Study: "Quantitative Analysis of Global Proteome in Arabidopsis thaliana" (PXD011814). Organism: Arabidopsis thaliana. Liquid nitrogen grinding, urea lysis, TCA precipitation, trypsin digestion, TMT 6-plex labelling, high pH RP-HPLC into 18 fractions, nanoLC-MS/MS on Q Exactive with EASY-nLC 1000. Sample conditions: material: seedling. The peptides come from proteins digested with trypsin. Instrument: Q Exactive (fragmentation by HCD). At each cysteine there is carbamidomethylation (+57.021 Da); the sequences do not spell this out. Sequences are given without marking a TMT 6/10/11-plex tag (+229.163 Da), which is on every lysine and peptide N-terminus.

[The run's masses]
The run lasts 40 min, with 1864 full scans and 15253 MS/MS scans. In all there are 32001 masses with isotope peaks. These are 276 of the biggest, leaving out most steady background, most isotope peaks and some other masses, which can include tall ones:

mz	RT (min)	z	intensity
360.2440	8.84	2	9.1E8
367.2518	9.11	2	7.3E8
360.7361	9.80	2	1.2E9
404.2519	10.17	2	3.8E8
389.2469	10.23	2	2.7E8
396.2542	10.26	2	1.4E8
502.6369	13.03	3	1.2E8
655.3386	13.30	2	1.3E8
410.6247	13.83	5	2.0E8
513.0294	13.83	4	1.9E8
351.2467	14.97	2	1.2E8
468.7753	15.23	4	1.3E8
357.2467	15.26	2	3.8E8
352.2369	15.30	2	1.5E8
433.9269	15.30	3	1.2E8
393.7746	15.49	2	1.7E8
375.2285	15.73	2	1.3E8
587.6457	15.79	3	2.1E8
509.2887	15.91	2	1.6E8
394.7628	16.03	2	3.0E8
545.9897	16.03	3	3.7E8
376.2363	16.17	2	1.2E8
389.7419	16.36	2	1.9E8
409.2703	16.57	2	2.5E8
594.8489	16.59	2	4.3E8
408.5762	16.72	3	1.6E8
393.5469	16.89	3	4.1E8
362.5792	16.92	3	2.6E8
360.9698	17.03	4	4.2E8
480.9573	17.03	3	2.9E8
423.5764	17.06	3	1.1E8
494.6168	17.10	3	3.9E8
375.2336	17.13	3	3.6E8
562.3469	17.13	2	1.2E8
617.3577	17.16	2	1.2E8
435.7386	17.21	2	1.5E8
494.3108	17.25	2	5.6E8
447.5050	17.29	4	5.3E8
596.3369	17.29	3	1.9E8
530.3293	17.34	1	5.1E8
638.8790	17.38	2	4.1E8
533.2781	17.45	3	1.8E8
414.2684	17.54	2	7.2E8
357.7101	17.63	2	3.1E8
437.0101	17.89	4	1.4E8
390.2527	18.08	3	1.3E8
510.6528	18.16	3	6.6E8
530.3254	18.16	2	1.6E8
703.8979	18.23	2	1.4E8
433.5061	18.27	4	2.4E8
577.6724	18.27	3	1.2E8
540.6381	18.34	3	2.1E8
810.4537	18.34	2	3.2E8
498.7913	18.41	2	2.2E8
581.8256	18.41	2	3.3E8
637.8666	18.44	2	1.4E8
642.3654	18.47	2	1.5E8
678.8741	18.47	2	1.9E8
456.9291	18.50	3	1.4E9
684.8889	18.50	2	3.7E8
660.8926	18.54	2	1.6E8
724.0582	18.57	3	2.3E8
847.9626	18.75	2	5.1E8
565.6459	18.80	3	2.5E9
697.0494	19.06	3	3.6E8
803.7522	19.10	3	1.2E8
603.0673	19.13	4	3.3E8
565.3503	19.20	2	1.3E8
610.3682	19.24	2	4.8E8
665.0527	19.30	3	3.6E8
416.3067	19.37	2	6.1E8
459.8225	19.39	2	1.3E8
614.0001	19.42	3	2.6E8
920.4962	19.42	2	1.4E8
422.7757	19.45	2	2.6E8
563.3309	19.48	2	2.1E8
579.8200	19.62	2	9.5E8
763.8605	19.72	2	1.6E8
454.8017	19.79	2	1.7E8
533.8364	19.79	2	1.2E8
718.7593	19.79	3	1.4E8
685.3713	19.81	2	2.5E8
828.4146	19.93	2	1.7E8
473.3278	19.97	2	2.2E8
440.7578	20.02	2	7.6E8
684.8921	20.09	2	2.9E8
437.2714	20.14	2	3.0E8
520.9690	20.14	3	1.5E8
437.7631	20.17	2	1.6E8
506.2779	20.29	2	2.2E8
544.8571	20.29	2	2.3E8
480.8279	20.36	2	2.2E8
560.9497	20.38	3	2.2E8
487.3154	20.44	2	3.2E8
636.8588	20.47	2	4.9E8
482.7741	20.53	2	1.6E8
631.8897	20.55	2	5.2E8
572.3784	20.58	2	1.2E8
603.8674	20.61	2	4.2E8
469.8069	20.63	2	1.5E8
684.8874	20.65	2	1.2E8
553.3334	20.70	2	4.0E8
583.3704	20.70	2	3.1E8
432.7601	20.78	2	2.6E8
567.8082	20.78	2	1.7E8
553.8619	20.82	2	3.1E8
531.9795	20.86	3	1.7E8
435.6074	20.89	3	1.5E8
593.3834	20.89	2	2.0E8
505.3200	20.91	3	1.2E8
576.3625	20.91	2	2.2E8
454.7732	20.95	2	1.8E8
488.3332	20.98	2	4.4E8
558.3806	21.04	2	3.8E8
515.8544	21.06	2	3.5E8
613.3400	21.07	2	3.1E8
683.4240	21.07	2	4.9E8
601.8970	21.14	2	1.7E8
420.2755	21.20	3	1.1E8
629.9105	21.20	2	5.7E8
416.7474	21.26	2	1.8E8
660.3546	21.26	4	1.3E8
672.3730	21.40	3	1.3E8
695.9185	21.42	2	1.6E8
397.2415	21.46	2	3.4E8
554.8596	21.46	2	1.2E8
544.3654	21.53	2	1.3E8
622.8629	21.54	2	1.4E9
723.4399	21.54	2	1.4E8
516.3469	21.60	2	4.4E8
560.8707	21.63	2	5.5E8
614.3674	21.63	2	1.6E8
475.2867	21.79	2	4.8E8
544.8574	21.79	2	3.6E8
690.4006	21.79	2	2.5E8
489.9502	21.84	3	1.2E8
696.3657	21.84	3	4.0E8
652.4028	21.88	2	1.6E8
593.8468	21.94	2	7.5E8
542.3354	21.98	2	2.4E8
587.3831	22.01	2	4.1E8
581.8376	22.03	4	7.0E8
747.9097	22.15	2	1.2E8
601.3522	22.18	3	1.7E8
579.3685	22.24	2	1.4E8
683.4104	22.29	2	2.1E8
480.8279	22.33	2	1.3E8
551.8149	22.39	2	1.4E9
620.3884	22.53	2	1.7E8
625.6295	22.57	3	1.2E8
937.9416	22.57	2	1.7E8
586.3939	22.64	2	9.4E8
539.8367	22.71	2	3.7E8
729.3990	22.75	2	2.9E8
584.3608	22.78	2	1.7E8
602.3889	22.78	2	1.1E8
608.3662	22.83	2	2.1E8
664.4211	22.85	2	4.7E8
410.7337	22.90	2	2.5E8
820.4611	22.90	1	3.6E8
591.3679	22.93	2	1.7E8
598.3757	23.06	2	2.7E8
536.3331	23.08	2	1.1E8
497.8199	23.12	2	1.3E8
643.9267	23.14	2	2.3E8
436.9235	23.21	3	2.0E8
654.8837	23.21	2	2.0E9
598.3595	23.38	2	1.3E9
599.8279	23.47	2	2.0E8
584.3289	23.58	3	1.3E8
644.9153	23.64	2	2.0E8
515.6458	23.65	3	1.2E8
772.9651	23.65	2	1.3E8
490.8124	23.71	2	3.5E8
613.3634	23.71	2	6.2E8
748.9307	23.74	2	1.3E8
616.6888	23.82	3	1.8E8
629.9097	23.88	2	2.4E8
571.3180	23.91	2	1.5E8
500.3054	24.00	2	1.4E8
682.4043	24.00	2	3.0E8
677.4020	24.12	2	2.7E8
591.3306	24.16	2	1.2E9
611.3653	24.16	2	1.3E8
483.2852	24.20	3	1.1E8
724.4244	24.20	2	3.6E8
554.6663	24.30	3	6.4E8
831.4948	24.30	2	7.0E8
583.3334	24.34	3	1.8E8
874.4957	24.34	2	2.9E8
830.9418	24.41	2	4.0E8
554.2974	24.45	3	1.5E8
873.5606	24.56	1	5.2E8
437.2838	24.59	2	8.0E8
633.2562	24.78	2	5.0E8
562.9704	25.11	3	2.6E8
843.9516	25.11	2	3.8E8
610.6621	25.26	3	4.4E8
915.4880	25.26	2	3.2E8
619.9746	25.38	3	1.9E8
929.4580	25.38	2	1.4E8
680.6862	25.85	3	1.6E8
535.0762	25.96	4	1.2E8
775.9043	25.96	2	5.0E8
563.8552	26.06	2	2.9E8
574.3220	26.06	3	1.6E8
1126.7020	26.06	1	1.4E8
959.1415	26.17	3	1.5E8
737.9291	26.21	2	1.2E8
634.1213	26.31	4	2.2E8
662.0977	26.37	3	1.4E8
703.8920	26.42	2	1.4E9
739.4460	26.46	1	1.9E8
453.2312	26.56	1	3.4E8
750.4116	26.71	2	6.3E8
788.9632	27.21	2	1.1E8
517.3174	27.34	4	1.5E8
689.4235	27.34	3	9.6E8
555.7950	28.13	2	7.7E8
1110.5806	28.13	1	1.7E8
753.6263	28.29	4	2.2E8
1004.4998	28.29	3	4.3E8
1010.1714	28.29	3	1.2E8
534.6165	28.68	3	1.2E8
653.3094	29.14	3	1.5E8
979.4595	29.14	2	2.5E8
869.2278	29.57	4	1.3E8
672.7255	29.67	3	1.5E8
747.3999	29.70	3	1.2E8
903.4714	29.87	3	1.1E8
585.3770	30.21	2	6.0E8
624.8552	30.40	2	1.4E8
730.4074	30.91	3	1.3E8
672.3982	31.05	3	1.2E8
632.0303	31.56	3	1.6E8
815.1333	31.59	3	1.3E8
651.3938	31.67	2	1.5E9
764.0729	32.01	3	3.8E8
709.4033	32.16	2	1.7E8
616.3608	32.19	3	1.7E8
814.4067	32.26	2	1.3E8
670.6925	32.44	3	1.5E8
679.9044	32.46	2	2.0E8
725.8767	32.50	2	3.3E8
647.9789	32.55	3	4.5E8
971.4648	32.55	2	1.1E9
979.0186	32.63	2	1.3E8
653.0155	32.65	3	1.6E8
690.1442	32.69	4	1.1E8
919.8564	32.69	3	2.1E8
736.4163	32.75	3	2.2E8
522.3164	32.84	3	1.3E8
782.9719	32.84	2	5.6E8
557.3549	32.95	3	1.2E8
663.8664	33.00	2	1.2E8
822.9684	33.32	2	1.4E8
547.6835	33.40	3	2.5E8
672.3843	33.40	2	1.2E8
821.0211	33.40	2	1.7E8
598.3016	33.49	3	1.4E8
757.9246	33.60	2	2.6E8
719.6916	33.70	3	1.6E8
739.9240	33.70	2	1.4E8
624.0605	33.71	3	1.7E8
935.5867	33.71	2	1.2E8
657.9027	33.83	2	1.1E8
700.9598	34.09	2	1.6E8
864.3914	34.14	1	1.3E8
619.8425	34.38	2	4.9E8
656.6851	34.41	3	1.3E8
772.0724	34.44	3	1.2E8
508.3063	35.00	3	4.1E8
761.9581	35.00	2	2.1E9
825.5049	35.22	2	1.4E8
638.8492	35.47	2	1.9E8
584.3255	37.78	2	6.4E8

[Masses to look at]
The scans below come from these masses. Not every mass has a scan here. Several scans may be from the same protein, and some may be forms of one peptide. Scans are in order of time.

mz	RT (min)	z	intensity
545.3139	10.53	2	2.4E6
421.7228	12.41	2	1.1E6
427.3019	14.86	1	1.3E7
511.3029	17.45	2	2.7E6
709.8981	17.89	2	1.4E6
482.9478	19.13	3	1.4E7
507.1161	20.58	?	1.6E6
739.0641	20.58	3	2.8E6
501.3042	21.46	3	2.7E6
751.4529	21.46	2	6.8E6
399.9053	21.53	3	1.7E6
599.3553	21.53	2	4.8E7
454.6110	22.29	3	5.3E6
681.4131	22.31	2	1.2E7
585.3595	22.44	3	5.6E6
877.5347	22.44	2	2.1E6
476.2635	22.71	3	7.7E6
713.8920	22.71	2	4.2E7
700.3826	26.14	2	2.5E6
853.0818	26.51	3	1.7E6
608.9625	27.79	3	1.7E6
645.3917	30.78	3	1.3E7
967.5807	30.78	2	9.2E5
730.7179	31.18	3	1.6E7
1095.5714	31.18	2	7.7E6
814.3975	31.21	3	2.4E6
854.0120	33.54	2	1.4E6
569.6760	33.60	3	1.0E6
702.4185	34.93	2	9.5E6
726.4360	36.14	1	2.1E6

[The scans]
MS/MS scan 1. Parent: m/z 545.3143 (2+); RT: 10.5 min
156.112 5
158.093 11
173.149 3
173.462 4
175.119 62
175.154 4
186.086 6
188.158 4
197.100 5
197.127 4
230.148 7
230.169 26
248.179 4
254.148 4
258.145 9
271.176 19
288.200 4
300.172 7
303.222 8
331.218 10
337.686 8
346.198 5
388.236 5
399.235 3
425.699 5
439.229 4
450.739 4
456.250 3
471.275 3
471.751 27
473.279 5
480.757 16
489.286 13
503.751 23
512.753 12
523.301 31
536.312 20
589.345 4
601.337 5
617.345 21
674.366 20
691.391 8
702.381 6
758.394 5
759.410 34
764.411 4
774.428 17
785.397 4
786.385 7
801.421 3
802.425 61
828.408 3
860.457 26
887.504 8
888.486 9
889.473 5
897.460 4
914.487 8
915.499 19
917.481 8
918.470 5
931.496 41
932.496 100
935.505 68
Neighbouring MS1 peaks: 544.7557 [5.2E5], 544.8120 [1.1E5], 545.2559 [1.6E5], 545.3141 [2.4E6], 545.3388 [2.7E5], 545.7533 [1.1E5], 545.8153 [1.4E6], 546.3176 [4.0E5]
First choice: unknown

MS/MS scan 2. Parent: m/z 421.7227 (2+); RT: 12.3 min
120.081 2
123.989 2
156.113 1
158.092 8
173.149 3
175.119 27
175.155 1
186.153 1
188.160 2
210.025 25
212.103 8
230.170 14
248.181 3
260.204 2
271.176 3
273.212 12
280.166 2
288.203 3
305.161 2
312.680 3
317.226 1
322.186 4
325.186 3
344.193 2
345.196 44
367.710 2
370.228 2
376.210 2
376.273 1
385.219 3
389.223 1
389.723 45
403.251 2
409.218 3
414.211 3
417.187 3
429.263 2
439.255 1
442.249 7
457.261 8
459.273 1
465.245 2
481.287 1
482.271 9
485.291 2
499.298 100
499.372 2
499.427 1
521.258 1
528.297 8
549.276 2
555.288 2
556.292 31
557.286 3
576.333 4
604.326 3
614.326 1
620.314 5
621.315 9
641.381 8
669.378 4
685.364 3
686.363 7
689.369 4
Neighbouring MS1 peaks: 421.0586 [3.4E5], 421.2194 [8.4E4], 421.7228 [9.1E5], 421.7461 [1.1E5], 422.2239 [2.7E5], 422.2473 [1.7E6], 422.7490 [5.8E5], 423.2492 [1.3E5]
First choice: unidentified

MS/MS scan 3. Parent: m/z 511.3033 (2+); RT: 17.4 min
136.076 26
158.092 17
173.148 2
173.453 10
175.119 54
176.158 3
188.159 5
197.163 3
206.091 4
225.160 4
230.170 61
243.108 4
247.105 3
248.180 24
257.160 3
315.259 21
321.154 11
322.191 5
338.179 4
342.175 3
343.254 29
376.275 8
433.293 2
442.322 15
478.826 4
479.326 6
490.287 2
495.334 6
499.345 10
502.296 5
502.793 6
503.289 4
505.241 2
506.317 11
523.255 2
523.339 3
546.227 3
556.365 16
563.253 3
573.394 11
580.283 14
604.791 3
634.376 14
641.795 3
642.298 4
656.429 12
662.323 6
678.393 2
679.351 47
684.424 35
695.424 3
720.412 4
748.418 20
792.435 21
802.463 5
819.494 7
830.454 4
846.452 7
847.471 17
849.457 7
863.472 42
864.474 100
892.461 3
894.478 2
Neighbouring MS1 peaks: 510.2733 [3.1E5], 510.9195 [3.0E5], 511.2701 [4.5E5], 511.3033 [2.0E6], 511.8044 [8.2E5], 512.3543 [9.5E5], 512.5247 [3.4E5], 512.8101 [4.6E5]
First choice: IVGGQYR
Confidence: strong, 85%
Other contenders: none
Peak annotations:
230.170 → tag ion
175.119 → y1
679.351 → y6
684.424 → b5
343.254 → b1
136.076 → immonium Y
315.259 → a1
158.092 → y1-NH3
556.365 → b4
442.322 → b2
580.283 → y5
656.429 → a5
321.154 → y2-NH3
499.345 → b3
502.793 → precursor-NH3++
662.323 → y6-NH3
502.296 → precursor-H2O++
243.108 → internal GGQ
830.454 → b6-NH3
338.179 → y2
342.175 → internal VGGQ
563.253 → y5-NH3

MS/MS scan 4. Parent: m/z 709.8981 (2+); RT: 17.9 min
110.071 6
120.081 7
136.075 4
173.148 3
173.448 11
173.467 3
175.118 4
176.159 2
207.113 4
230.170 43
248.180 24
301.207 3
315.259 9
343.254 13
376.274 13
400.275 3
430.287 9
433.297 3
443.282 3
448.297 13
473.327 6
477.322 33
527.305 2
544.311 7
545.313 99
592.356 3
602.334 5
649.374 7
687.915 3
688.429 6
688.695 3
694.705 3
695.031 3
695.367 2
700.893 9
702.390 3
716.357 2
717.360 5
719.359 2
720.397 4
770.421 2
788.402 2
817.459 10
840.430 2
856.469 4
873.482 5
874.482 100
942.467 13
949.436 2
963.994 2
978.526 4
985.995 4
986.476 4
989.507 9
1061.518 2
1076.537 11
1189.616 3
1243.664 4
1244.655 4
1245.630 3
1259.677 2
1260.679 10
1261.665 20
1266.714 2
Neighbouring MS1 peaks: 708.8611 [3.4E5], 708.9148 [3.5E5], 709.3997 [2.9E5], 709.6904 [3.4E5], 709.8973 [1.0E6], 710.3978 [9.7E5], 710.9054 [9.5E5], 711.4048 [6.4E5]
First choice: LSN(deam)GPAGDTK
Confidence: very strong, 99%
Other contenders: none
Peak annotations:
874.482 → y7
545.313 → b3
230.170 → tag ion
477.322 → y2
376.274 → y1
343.254 → b1
942.467 → b8
1076.537 → y9
817.459 → y6
700.893 → precursor-H2O++
989.507 → y8
315.259 → a1
430.287 → b2
649.374 → y4
602.334 → b4
856.469 → y7-H2O
592.356 → y3
702.390 → y5-H2O
527.305 → b3-H2O
770.421 → b6

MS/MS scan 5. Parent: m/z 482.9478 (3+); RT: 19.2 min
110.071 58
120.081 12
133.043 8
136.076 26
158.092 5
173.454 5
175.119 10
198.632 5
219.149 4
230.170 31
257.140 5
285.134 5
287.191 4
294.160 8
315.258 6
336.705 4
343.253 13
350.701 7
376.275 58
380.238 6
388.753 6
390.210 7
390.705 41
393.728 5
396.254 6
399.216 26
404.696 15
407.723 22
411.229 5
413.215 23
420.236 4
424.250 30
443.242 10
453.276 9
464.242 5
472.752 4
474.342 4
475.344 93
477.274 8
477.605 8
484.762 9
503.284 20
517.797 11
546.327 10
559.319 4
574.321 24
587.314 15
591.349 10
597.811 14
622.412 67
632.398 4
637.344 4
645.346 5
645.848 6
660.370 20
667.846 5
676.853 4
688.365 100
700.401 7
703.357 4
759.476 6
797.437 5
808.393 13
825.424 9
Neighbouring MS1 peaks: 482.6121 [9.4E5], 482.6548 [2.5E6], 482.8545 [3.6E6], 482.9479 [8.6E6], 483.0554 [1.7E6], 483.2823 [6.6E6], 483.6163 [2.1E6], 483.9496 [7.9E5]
First choice: ICANHFVK
Confidence: very strong, 99%
Other contenders: none
Peak annotations:
688.365 → b4
475.344 → y2
622.412 → y3
110.071 → immonium H
376.275 → y1
230.170 → tag ion
574.321 → b3
413.215 → b5++
660.370 → a4
503.284 → b2
808.393 → b5-NH3
343.253 → b1
120.081 → immonium F
546.327 → a3
825.424 → b5
477.605 → precursor-NH3+++ M+1
477.274 → precursor-NH3+++
133.043 → immonium C(cam)
759.476 → y4
315.258 → a1
380.238 → y4++
257.140 → internal HF-CO
285.134 → internal HF

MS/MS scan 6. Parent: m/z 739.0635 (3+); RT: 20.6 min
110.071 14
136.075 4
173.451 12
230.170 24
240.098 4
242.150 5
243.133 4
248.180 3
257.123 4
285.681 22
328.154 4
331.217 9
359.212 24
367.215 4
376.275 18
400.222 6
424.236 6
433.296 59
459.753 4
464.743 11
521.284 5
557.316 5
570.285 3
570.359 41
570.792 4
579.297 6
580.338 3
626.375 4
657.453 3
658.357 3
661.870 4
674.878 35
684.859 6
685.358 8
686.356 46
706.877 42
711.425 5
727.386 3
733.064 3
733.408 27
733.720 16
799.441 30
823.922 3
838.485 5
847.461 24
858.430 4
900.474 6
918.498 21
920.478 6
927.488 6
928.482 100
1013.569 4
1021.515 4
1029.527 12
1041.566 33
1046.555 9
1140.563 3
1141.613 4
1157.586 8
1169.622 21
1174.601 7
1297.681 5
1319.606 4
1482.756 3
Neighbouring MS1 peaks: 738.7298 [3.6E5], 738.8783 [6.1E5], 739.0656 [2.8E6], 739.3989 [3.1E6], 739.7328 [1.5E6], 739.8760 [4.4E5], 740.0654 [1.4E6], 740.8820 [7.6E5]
First choice: EPTELEIQQANYHGK
Confidence: very strong, 99%
Other contenders: none
Peak annotations:
928.482 → b6
433.296 → y2
686.356 → b4
570.359 → y3
1041.566 → b7
799.441 → b5
230.170 → tag ion
847.461 → y5
359.212 → b1
285.681 → y3++
918.498 → y6
1169.622 → b8
376.275 → y1
110.071 → immonium H
1029.527 → y7-NH3
1046.555 → y7
331.217 → a1
1157.586 → y8-NH3
579.297 → y8-NH3++
424.236 → y5++
920.478 → y14-NH3++
242.150 → internal IQ
557.316 → b3
1297.681 → b9
243.133 → internal EL
459.753 → y6++
136.075 → immonium Y
257.123 → internal QQ
1013.569 → a7
367.215 → y4++
1482.756 → b11
733.064 → precursor-H2O+++
658.357 → a4

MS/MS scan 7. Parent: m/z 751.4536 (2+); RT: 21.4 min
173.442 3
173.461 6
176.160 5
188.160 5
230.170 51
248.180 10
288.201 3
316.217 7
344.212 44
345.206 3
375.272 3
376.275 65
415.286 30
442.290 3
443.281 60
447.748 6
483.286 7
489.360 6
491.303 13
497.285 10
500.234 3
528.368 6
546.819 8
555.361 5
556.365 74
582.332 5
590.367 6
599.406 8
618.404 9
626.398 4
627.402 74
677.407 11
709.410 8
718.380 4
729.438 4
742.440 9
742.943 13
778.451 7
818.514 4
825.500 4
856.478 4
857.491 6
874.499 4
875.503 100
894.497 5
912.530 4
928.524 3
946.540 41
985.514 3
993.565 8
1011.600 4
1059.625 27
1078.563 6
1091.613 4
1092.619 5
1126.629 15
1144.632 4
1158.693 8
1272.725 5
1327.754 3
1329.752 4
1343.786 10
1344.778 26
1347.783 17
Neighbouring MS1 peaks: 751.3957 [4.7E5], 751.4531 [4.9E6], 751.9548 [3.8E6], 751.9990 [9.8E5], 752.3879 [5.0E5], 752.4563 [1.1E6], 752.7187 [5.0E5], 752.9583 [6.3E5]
First choice: NVLAPTSVDK
Confidence: very strong, 99%
Other contenders: none
Peak annotations:
875.503 → y6
627.402 → b4
556.365 → b3
376.275 → y1
443.281 → b2
230.170 → tag ion
344.212 → b1
946.540 → y7
415.286 → a2
1059.625 → y8
1126.629 → b9
742.943 → precursor-NH3++
491.303 → y2
677.407 → y4
742.440 → precursor-H2O++
1158.693 → y9
599.406 → a4
778.451 → y5
316.217 → a1
857.491 → y6-H2O
590.367 → y3
528.368 → a3
825.500 → b6
1011.600 → b8
912.530 → b7
500.234 → internal PTSVD
928.524 → y7-H2O

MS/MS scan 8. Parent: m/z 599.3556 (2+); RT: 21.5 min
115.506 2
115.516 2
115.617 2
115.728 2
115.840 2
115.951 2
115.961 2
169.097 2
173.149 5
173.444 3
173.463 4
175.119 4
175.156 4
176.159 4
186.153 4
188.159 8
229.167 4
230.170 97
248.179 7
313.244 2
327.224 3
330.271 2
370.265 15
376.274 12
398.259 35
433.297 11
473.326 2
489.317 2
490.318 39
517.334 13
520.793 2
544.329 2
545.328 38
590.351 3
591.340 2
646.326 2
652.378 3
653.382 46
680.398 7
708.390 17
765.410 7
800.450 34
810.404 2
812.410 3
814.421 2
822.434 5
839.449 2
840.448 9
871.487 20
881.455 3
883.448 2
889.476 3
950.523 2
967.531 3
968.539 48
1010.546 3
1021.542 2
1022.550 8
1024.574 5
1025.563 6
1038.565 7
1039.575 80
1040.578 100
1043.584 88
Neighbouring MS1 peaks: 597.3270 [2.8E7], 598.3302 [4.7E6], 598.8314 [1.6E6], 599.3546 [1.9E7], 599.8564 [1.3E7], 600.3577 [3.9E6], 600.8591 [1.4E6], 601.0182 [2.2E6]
First choice: PAFYGGK
Confidence: very strong, 99%
Other contenders: none
Peak annotations:
230.170 → tag ion
653.382 → y4
490.318 → y3
545.328 → b3
398.259 → b2
800.450 → y5
871.487 → y6
708.390 → b4
370.265 → a2
517.334 → a3
376.274 → y1
433.297 → y2
680.398 → a4
765.410 → b5
822.434 → b6
590.351 → precursor-H2O++
327.224 → b1

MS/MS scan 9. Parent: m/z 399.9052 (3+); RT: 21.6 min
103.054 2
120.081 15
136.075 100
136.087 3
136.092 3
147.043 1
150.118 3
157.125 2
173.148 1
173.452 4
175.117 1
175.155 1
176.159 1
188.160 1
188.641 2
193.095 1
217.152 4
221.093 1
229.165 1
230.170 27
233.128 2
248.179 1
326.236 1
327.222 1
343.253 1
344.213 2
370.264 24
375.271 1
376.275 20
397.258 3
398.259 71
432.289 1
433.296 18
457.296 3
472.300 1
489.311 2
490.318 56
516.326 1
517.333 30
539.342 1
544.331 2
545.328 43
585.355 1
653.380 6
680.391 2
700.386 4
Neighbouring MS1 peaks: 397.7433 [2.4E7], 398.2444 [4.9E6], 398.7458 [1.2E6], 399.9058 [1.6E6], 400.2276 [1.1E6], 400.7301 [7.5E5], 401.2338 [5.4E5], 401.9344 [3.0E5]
Same neutral mass as scan 8, in a different charge state and at about the same time. Recurring here: that scan's b1, b2, b3, y1, y2, y3 and y4.
First choice: PAFYGGK
Confidence: very strong, 99%
Other contenders: none
Peak annotations:
136.075 → immonium Y
398.259 → b2
490.318 → y3
545.328 → b3
517.333 → a3
230.170 → tag ion
370.264 → a2
376.275 → y1
433.296 → y2
120.081 → immonium F
653.380 → y4
217.152 → y2++
188.641 → y1++
221.093 → internal YG
327.222 → b1
193.095 → internal YG-CO

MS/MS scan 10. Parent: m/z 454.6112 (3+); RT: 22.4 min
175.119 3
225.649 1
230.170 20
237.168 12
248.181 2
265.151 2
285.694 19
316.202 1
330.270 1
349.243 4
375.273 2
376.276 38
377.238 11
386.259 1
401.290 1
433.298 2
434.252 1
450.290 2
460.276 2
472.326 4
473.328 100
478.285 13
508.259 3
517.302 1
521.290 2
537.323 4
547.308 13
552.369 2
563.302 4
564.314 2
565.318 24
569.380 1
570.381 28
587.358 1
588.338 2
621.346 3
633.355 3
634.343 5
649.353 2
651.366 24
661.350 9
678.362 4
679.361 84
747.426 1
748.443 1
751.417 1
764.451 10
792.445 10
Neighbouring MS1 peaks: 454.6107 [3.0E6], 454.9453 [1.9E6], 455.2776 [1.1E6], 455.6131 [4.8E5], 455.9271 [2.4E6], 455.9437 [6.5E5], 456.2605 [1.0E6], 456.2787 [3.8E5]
First choice: FTSNLPPK
Confidence: very strong, 99%
Other contenders: none
Peak annotations:
473.328 → y2
679.361 → b4
376.276 → y1
570.381 → y3
651.366 → a4
565.318 → b3
230.170 → tag ion
285.694 → y3++
478.285 → b2
547.308 → b3-H2O
237.168 → y2++
377.238 → b1
764.451 → a5
792.445 → b5
661.350 → b4-H2O
537.323 → a3
349.243 → a1
460.276 → b2-H2O
450.290 → a2
552.369 → y3-H2O

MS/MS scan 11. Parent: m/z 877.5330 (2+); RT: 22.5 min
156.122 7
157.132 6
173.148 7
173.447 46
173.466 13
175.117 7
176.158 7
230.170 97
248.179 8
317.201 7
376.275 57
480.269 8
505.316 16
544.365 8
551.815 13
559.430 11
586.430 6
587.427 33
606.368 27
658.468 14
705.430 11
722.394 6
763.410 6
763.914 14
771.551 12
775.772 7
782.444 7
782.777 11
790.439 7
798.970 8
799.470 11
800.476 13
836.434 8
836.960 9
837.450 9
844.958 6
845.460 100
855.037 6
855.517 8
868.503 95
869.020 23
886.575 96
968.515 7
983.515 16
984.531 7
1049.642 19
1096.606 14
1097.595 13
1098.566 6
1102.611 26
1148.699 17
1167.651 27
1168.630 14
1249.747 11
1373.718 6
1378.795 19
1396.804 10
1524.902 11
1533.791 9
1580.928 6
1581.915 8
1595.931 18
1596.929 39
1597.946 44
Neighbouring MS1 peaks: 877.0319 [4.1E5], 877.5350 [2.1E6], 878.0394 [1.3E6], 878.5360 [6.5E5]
First choice: KALDYVTEK
Confidence: very strong, 99%
Other contenders: none
Peak annotations:
230.170 → tag ion
886.575 → b4
868.503 → y5
376.275 → y1
587.427 → b1
606.368 → y3
1167.651 → y8
869.020 → precursor-NH3++
1378.795 → b8
1049.642 → b5
1148.699 → b6
983.515 → y6
505.316 → y2
658.468 → b2
1096.606 → y7
771.551 → b3
559.430 → a1
1249.747 → b7
705.430 → y4

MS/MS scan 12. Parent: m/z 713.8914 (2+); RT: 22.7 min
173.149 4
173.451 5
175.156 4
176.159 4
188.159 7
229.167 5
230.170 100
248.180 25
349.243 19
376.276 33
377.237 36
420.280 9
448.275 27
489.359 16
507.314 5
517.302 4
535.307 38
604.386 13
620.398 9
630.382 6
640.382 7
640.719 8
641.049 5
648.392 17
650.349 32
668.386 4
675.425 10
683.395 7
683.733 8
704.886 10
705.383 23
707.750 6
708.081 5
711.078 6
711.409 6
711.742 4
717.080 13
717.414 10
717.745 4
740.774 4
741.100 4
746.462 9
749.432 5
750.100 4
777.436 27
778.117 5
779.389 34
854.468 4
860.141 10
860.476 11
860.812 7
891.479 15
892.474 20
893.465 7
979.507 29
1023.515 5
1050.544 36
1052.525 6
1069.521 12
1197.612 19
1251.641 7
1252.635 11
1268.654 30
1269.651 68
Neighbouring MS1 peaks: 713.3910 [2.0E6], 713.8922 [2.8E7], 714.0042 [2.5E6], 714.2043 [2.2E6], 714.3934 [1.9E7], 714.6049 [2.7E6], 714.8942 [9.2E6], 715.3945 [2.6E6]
First choice: FASIENCK
Confidence: very strong, 99%
Other contenders: none
Peak annotations:
230.170 → tag ion
535.307 → b3
1050.544 → y7
377.237 → b1
779.389 → y4
376.276 → y1
650.349 → y3
979.507 → y6
448.275 → b2
777.436 → b5
705.383 → precursor-NH3++
892.474 → y5
349.243 → a1
648.392 → b4
891.479 → b6
704.886 → precursor-H2O++
420.280 → a2
620.398 → a4
630.382 → b4-H2O
507.314 → a3
517.302 → b3-H2O

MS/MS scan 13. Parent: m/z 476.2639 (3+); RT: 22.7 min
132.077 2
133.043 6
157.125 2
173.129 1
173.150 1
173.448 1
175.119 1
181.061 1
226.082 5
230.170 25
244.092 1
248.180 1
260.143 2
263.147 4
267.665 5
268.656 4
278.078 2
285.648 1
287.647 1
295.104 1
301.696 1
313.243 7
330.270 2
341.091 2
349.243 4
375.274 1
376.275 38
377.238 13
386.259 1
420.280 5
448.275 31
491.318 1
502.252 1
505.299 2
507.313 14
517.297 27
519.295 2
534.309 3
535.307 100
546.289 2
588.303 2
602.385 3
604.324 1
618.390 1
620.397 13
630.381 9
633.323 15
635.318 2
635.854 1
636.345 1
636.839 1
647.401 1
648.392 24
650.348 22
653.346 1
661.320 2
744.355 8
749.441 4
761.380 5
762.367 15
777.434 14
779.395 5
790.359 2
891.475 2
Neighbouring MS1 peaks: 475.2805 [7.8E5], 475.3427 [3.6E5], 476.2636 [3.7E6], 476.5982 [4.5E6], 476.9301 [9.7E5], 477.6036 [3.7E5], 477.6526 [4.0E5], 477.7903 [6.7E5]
The same neutral mass as scan 12, in a different charge state and at about the same time. Recurring here: scan 12's b2, b3, b4, b5, b6, y1, y3 and y4.
First choice: FASIENCK
Confidence: very strong, 99%
Other contenders: none
Peak annotations:
535.307 → b3
376.275 → y1
448.275 → b2
517.297 → b3-H2O
230.170 → tag ion
648.392 → b4
650.348 → y3
633.323 → y3-NH3
762.367 → y4-NH3
777.434 → b5
507.313 → a3
620.397 → a4
377.238 → b1
630.381 → b4-H2O
133.043 → immonium C(cam)
226.082 → internal EN-H2O
779.395 → y4
420.280 → a2
761.380 → y4-H2O
349.243 → a1
268.656 → y2++
749.441 → a5
891.475 → b6
260.143 → y2-NH3++
244.092 → internal EN

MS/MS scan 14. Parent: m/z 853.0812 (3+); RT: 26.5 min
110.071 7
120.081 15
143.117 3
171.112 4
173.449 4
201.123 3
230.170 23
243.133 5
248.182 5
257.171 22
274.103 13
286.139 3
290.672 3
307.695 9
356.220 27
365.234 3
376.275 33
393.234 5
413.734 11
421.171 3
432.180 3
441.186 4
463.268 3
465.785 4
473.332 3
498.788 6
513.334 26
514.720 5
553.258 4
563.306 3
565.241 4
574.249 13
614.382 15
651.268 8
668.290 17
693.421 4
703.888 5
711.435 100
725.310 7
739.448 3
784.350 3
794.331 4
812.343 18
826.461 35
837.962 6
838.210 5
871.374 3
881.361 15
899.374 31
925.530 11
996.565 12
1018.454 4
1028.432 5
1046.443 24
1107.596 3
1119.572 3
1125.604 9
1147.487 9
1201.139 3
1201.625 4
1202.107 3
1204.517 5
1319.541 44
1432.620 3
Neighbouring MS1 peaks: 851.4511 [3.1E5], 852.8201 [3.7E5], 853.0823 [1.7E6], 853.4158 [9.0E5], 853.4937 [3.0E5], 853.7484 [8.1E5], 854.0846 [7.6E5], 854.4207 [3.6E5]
First choice: YCDGSSFTGDIEAVDPTHK
Confidence: very strong, 99%
Other contenders: none
Peak annotations:
711.435 → y4
1319.541 → b10
826.461 → y5
376.275 → y1
899.374 → b6
356.220 → y4++
513.334 → y2
1046.443 → b7
230.170 → tag ion
257.171 → y2++
812.343 → b5
668.290 → b3
120.081 → immonium F
614.382 → y3
881.361 → b6-H2O
274.103 → internal TGD
996.565 → y7
925.530 → y6
413.734 → y5++
307.695 → y3++
1125.604 → y8
1147.487 → b8
725.310 → b4
110.071 → immonium H
498.788 → y7++
1204.517 → b9
1028.432 → b7-H2O
393.234 → b1
243.133 → internal IE
1018.454 → a7
794.331 → b5-H2O
553.258 → b2
693.421 → y4-H2O
171.112 → internal AV
143.117 → internal AV-CO
871.374 → a6
1107.596 → y8-H2O
1432.620 → b11
365.234 → a1
421.171 → internal FTGD
286.139 → internal GDI
563.306 → y8++
784.350 → a5
463.268 → y6++

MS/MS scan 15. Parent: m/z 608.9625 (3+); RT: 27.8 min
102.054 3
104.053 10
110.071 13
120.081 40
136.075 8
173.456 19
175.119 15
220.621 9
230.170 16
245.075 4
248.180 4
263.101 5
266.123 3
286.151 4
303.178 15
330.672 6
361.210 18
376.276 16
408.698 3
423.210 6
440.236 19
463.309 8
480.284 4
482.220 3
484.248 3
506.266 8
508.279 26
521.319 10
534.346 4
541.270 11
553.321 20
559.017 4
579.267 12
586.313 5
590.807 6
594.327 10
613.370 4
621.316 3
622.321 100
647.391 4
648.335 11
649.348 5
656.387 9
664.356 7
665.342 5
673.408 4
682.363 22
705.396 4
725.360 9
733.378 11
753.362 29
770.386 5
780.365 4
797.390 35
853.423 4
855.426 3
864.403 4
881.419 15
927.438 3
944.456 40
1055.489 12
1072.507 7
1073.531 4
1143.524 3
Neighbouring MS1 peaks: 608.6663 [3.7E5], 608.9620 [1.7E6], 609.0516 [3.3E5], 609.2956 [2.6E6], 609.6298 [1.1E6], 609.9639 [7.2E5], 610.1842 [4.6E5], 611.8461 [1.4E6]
First choice: MFNMQFDELHQR
Confidence: very strong, 99%
Other contenders: none
Peak annotations:
622.321 → b3
120.081 → immonium F
944.456 → y7
797.390 → y6
753.362 → b4
508.279 → b2
682.363 → y5
553.321 → y4
440.236 → y3
361.210 → b1
230.170 → tag ion
175.119 → y1
303.178 → y2
881.419 → b5
110.071 → immonium H
1055.489 → y8-NH3
594.327 → a3
104.053 → immonium M
220.621 → y3++
1072.507 → y8
664.356 → y5-H2O
423.210 → y3-NH3
665.342 → y5-NH3
263.101 → internal FD
480.284 → a2
853.423 → a5
286.151 → y2-NH3
245.075 → internal DE
780.365 → y6-NH3
266.123 → internal HQ
927.438 → y7-NH3
102.054 → immonium E
1143.524 → b7

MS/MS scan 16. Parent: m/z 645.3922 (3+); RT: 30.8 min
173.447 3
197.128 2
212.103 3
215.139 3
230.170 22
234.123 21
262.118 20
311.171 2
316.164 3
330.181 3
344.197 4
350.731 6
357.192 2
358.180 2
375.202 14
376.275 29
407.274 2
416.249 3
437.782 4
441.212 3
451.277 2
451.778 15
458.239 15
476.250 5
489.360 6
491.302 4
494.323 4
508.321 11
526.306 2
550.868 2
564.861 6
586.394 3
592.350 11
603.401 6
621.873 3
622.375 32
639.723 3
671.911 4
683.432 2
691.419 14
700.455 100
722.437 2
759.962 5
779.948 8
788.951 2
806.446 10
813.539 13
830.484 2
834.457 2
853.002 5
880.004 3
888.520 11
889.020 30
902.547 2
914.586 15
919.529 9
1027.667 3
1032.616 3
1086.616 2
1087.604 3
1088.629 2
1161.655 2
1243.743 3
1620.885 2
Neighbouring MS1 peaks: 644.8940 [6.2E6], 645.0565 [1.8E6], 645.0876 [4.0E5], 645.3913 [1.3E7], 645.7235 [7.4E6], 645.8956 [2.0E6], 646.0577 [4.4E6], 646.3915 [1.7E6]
First choice: WKEILDVTDK
Confidence: very strong, 99%
Other contenders: none
Peak annotations:
622.375 → b6++
376.275 → y1
230.170 → tag ion
451.778 → b3++
691.419 → y4
508.321 → b4++
592.350 → y3
806.446 → y5
919.529 → y6
779.948 → b9++
564.861 → b5++
759.962 → y9++
671.911 → b7++
491.302 → y2
1243.743 → b6
1032.616 → y7
416.249 → b1
902.547 → b3
1161.655 → y8
722.437 → b8++

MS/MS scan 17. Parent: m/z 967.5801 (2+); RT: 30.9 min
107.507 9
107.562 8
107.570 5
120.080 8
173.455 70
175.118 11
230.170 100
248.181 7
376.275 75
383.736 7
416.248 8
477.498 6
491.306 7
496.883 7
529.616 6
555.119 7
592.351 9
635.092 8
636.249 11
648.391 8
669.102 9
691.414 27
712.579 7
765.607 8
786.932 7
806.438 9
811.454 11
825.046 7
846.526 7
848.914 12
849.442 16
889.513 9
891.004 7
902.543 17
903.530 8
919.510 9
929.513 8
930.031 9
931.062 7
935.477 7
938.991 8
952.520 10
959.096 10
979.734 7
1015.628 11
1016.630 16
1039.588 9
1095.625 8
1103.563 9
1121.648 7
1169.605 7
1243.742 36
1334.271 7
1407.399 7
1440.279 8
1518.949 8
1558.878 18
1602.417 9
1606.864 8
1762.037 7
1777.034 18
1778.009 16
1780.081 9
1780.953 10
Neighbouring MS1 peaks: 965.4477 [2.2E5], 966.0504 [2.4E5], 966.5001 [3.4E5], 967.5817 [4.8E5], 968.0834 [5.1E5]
Same neutral mass as scan 16, at another charge and at about the same time. The peaks in common include that scan's b3, b6, y1, y2, y3, y4, y5 and y6.
First choice: WKEILDVTDK
Confidence: very strong, 99%
Other contenders: none
Peak annotations:
230.170 → tag ion
376.275 → y1
1243.742 → b6
691.414 → y4
1558.878 → b9
902.543 → b3
1015.628 → b4
592.351 → y3
919.510 → y6
806.438 → y5
416.248 → b1
491.306 → y2

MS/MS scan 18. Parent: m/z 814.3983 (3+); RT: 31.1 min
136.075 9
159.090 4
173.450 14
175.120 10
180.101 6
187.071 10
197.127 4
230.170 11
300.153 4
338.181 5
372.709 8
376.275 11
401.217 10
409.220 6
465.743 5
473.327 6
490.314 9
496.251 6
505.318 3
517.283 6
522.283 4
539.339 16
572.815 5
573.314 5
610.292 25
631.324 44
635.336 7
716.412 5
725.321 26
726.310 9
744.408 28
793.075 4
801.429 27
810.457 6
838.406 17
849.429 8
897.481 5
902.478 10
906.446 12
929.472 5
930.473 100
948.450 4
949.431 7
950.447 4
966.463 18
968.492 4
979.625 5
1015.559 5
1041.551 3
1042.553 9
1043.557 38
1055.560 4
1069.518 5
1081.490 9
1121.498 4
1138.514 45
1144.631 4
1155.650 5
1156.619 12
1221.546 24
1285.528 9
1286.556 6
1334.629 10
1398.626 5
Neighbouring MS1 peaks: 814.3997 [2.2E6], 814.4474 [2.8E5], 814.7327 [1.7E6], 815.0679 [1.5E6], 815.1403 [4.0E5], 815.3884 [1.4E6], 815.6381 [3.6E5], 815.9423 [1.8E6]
First choice: SAENLGELLM(ox)GDQIDNSAYR
Confidence: very strong, 99%
Other contenders: none
Peak annotations:
930.473 → b7
1138.514 → y10
631.324 → b4
1043.557 → b8
744.408 → b5
801.429 → b6
725.321 → y6
610.292 → y5
1221.546 → y11-CH4SO
966.463 → y8
838.406 → y7
230.170 → tag ion
902.478 → a7
187.071 → internal GE
1334.629 → y12-CH4SO
175.120 → y1
136.075 → immonium Y
1081.490 → y9
949.431 → y8-NH3
496.251 → y4
517.283 → b3
409.220 → y3
716.412 → a5
1015.559 → a8
338.181 → y2
1398.626 → y12
948.450 → y8-H2O
300.153 → internal LGE

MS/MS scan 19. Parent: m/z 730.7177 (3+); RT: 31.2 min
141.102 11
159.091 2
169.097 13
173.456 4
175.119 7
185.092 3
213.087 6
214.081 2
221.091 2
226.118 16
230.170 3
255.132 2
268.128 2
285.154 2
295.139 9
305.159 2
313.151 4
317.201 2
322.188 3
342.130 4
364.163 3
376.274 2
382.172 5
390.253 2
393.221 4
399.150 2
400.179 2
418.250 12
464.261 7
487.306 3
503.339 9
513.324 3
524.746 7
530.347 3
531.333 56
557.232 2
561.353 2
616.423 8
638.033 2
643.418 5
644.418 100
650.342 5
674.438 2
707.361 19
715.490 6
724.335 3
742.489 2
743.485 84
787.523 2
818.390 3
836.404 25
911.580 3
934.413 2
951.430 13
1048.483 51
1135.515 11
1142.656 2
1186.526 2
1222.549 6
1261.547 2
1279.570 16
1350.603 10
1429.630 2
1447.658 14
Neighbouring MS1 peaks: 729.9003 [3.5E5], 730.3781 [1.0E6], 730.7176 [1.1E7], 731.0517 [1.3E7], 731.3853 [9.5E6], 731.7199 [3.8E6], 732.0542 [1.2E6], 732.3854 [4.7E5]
First choice: STIIVPAGSSPDEGWAAFR
Confidence: very strong, 99%
Other contenders: none
Peak annotations:
644.418 → b4
743.485 → b5
531.333 → b3
1048.483 → y9
836.404 → y7
707.361 → y6
1279.570 → y12
226.118 → internal PAG
1447.658 → y14
951.430 → y8
169.097 → internal PA
418.250 → b2
141.102 → internal PA-CO
1135.515 → y10
1350.603 → y13
503.339 → a3
616.423 → a4
464.261 → y4
175.119 → y1
524.746 → y9++
1222.549 → y11
715.490 → a5
213.087 → internal PD
650.342 → y5
393.221 → y3
313.151 → internal PAGS
342.130 → internal PDE
185.092 → internal SP
322.188 → y2
724.335 → y14++
230.170 → tag ion
911.580 → b7
818.390 → y7-H2O
513.324 → b3-H2O
317.201 → b1
1142.656 → b10
400.179 → internal PAGSS
399.150 → internal PDEG
390.253 → a2
159.091 → immonium W
934.413 → y8-NH3
305.159 → y2-NH3

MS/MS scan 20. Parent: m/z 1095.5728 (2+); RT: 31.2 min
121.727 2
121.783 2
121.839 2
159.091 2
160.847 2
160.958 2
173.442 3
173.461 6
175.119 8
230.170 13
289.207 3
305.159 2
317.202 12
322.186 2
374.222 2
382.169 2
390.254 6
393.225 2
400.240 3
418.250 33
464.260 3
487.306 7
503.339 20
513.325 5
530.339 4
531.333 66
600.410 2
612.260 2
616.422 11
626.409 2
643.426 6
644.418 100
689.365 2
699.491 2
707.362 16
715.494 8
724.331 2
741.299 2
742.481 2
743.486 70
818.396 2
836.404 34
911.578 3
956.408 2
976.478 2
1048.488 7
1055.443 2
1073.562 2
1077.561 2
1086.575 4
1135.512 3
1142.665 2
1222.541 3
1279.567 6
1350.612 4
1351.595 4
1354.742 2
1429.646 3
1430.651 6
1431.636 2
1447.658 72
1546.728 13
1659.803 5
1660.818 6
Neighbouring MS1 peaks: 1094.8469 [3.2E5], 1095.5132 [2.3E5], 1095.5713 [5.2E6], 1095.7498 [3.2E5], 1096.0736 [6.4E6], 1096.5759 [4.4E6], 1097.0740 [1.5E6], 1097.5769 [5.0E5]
Same neutral mass as scan 19, at another charge and at about the same time. The peaks in common include that scan's y7, y9, y10, y11, y12, y13, y14 and y14++.
First choice: STIIVPAGSSPDEGWAAFR
Confidence: very strong, 99%
Other contenders: none
Peak annotations:
644.418 → b4
1447.658 → y14
743.486 → b5
531.333 → b3
836.404 → y7
418.250 → b2
503.339 → a3
707.362 → y6
230.170 → tag ion
1546.728 → y15
317.202 → b1
616.422 → a4
715.494 → a5
175.119 → y1
1048.488 → y9
390.254 → a2
1660.818 → y16 M+1
1430.651 → y14-H2O M+1
1279.567 → y12
1659.803 → y16
513.325 → b3-H2O
1086.575 → precursor-H2O++
1350.612 → y13
1429.646 → y14-H2O
400.240 → b2-H2O
289.207 → a1
911.578 → b7
1222.541 → y11
1135.512 → y10
464.260 → y4
1142.665 → b10
159.091 → immonium W
322.186 → y2
393.225 → y3
724.331 → y14++
1354.742 → b12
818.396 → y7-H2O
305.159 → y2-NH3
626.409 → b4-H2O

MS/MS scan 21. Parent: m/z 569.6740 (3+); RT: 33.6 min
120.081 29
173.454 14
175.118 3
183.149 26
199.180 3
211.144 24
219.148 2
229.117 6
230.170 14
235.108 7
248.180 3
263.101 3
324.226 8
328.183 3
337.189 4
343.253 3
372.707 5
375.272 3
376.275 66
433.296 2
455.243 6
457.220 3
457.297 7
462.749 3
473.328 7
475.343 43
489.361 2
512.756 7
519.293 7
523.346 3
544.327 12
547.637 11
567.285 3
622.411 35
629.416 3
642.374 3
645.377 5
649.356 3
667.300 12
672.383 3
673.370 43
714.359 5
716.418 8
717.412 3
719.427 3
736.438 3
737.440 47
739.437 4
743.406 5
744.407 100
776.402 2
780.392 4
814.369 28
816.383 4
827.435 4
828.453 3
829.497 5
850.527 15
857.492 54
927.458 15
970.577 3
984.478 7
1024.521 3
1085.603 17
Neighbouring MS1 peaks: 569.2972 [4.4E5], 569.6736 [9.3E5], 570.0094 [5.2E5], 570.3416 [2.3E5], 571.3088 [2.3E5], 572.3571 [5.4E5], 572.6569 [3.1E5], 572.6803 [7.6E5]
First choice: LNSEAIIDFVK
Confidence: very strong, 99%
Other contenders: none
Peak annotations:
744.407 → b5
376.275 → y1
857.492 → b6
737.440 → y4
673.370 → b4
475.343 → y2
622.411 → y3
120.081 → immonium F
1085.603 → b8
850.527 → y5
230.170 → tag ion
544.327 → b3
716.418 → a5
235.108 → internal DF-CO
457.297 → b2
229.117 → internal ID
829.497 → a6
645.377 → a4
719.427 → y4-H2O
263.101 → internal DF
343.253 → b1
970.577 → b7

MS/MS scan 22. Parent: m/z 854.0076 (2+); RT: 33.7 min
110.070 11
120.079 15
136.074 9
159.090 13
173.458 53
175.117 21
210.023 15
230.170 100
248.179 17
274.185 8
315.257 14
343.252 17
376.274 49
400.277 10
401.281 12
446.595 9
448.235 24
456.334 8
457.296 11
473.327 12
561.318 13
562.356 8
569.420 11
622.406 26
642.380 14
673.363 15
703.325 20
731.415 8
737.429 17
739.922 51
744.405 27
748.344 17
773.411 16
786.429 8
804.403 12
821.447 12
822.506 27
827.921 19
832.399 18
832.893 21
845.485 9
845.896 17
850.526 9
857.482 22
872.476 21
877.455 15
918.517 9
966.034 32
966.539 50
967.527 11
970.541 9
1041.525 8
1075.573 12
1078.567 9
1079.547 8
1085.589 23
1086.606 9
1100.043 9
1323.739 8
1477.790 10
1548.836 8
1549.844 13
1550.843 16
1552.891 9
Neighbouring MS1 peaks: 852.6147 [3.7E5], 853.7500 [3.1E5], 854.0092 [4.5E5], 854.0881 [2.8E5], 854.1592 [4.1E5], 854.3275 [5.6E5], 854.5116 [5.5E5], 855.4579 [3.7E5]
The same neutral mass as scan 21, in a different charge state and at about the same time. Shared peaks include that scan's b4, b5, b6, b8, y1, y3, y4 and y5.
First choice: LNSEAIIDFVK
Confidence: very strong, 99%
Other contenders: none
Peak annotations:
230.170 → tag ion
376.274 → y1
744.405 → b5
622.406 → y3
1085.589 → b8
857.482 → b6
737.429 → y4
343.252 → b1
120.079 → immonium F
673.363 → b4
315.257 → a1
457.296 → b2
845.485 → precursor-NH3++
850.526 → y5

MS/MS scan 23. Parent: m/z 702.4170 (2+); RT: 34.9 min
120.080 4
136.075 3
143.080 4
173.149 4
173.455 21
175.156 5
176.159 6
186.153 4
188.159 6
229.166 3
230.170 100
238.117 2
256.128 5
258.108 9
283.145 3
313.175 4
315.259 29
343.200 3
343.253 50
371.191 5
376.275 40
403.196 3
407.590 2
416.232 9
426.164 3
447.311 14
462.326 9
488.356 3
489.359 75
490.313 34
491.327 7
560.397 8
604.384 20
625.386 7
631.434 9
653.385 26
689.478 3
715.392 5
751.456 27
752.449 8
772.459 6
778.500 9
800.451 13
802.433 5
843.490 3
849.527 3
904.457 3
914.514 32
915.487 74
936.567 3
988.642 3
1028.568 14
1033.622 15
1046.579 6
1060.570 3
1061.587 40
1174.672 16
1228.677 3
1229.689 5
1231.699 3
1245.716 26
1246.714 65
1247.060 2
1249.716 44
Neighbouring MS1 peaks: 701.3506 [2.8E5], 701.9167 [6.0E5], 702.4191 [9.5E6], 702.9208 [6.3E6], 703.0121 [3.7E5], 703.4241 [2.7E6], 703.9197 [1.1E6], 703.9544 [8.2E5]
First choice: LFYFDLK
Confidence: very strong, 99%
Other contenders: none
Peak annotations:
230.170 → tag ion
489.359 → y2
915.487 → b5
343.253 → b1
376.275 → y1
1061.587 → y6
490.313 → b2
914.514 → y5
315.259 → a1
751.456 → y4
653.385 → b3
604.384 → y3
1028.568 → b6
800.451 → b4
462.326 → a2
625.386 → a3
772.459 → a4
120.080 → immonium F
426.164 → internal YFD
136.075 → immonium Y

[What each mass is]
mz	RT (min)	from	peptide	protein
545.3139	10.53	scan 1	no label	-
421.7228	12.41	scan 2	no label	-
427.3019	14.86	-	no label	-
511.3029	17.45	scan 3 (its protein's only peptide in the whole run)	IVGGQYR	At4g08350 (rests on one peptide)
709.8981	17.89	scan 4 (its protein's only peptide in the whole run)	LSN(deam)GPAGDTK	At4g10320 (rests on one peptide)
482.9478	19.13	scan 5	ICANHFVK	RANBP1A
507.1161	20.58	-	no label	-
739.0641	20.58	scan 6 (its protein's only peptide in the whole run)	EPTELEIQQANYHGK	At5g58800 (rests on one peptide)
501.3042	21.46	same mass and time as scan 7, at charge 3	NVLAPTSVDK	PAE11
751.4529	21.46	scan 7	NVLAPTSVDK	PAE11
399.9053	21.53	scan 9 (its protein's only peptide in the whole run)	PAFYGGK	VHA-A (rests on one peptide)
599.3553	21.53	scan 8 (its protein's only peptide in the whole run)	PAFYGGK	VHA-A (rests on one peptide)
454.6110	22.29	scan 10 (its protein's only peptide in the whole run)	FTSNLPPK	RPL35AA (or a close relative) (rests on one peptide)
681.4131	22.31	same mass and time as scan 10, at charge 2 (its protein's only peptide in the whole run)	FTSNLPPK	RPL35AA (or a close relative) (rests on one peptide)
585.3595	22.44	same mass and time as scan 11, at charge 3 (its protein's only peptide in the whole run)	KALDYVTEK	COR15B (rests on one peptide)
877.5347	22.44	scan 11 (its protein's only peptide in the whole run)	KALDYVTEK	COR15B (rests on one peptide)
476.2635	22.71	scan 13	FASIENCK	RANBP1A (or a close relative)
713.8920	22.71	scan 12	FASIENCK	RANBP1A (or a close relative)
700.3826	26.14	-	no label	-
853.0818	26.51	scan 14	YCDGSSFTGDIEAVDPTHK	PAE11
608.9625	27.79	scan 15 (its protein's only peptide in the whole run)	MFNMQFDELHQR	EXO70A1 (rests on one peptide)
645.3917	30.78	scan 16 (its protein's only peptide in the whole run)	WKEILDVTDK	EIF(ISO)4E (rests on one peptide)
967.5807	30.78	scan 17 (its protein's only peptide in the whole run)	WKEILDVTDK	EIF(ISO)4E (rests on one peptide)
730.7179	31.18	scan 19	STIIVPAGSSPDEGWAAFR	PURA1
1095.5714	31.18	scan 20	STIIVPAGSSPDEGWAAFR	PURA1
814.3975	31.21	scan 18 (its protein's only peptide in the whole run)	SAENLGELLM(ox)GDQIDNSAYR	TMN12 (rests on one peptide)
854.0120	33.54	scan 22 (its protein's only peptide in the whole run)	LNSEAIIDFVK	BIG2 (or a close relative) (rests on one peptide)
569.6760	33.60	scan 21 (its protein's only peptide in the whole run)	LNSEAIIDFVK	BIG2 (or a close relative) (rests on one peptide)
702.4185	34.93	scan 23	LFYFDLK	PURA1
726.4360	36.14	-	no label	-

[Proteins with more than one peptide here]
- Scans 5, 12 and 13: 2 peptides of Ran-binding protein 1 homolog a (RANBP1A, Q9LMK7). These scans cover residues 97-104 and 140-147 of its 228 residues. 1 of the peptides could also come from a close relative.
- Scans 7 and 14: 2 peptides of Pectin acetylesterase 11 (PAE11, Q9FH82). These scans cover residues 120-138 and 273-282 of its 391 residues.
- Scans 19, 20 and 23: 2 peptides of Transcription factor Pur-alpha 1 (PURA1, Q9SKZ1). These scans cover residues 42-48 and 131-149 of its 296 residues.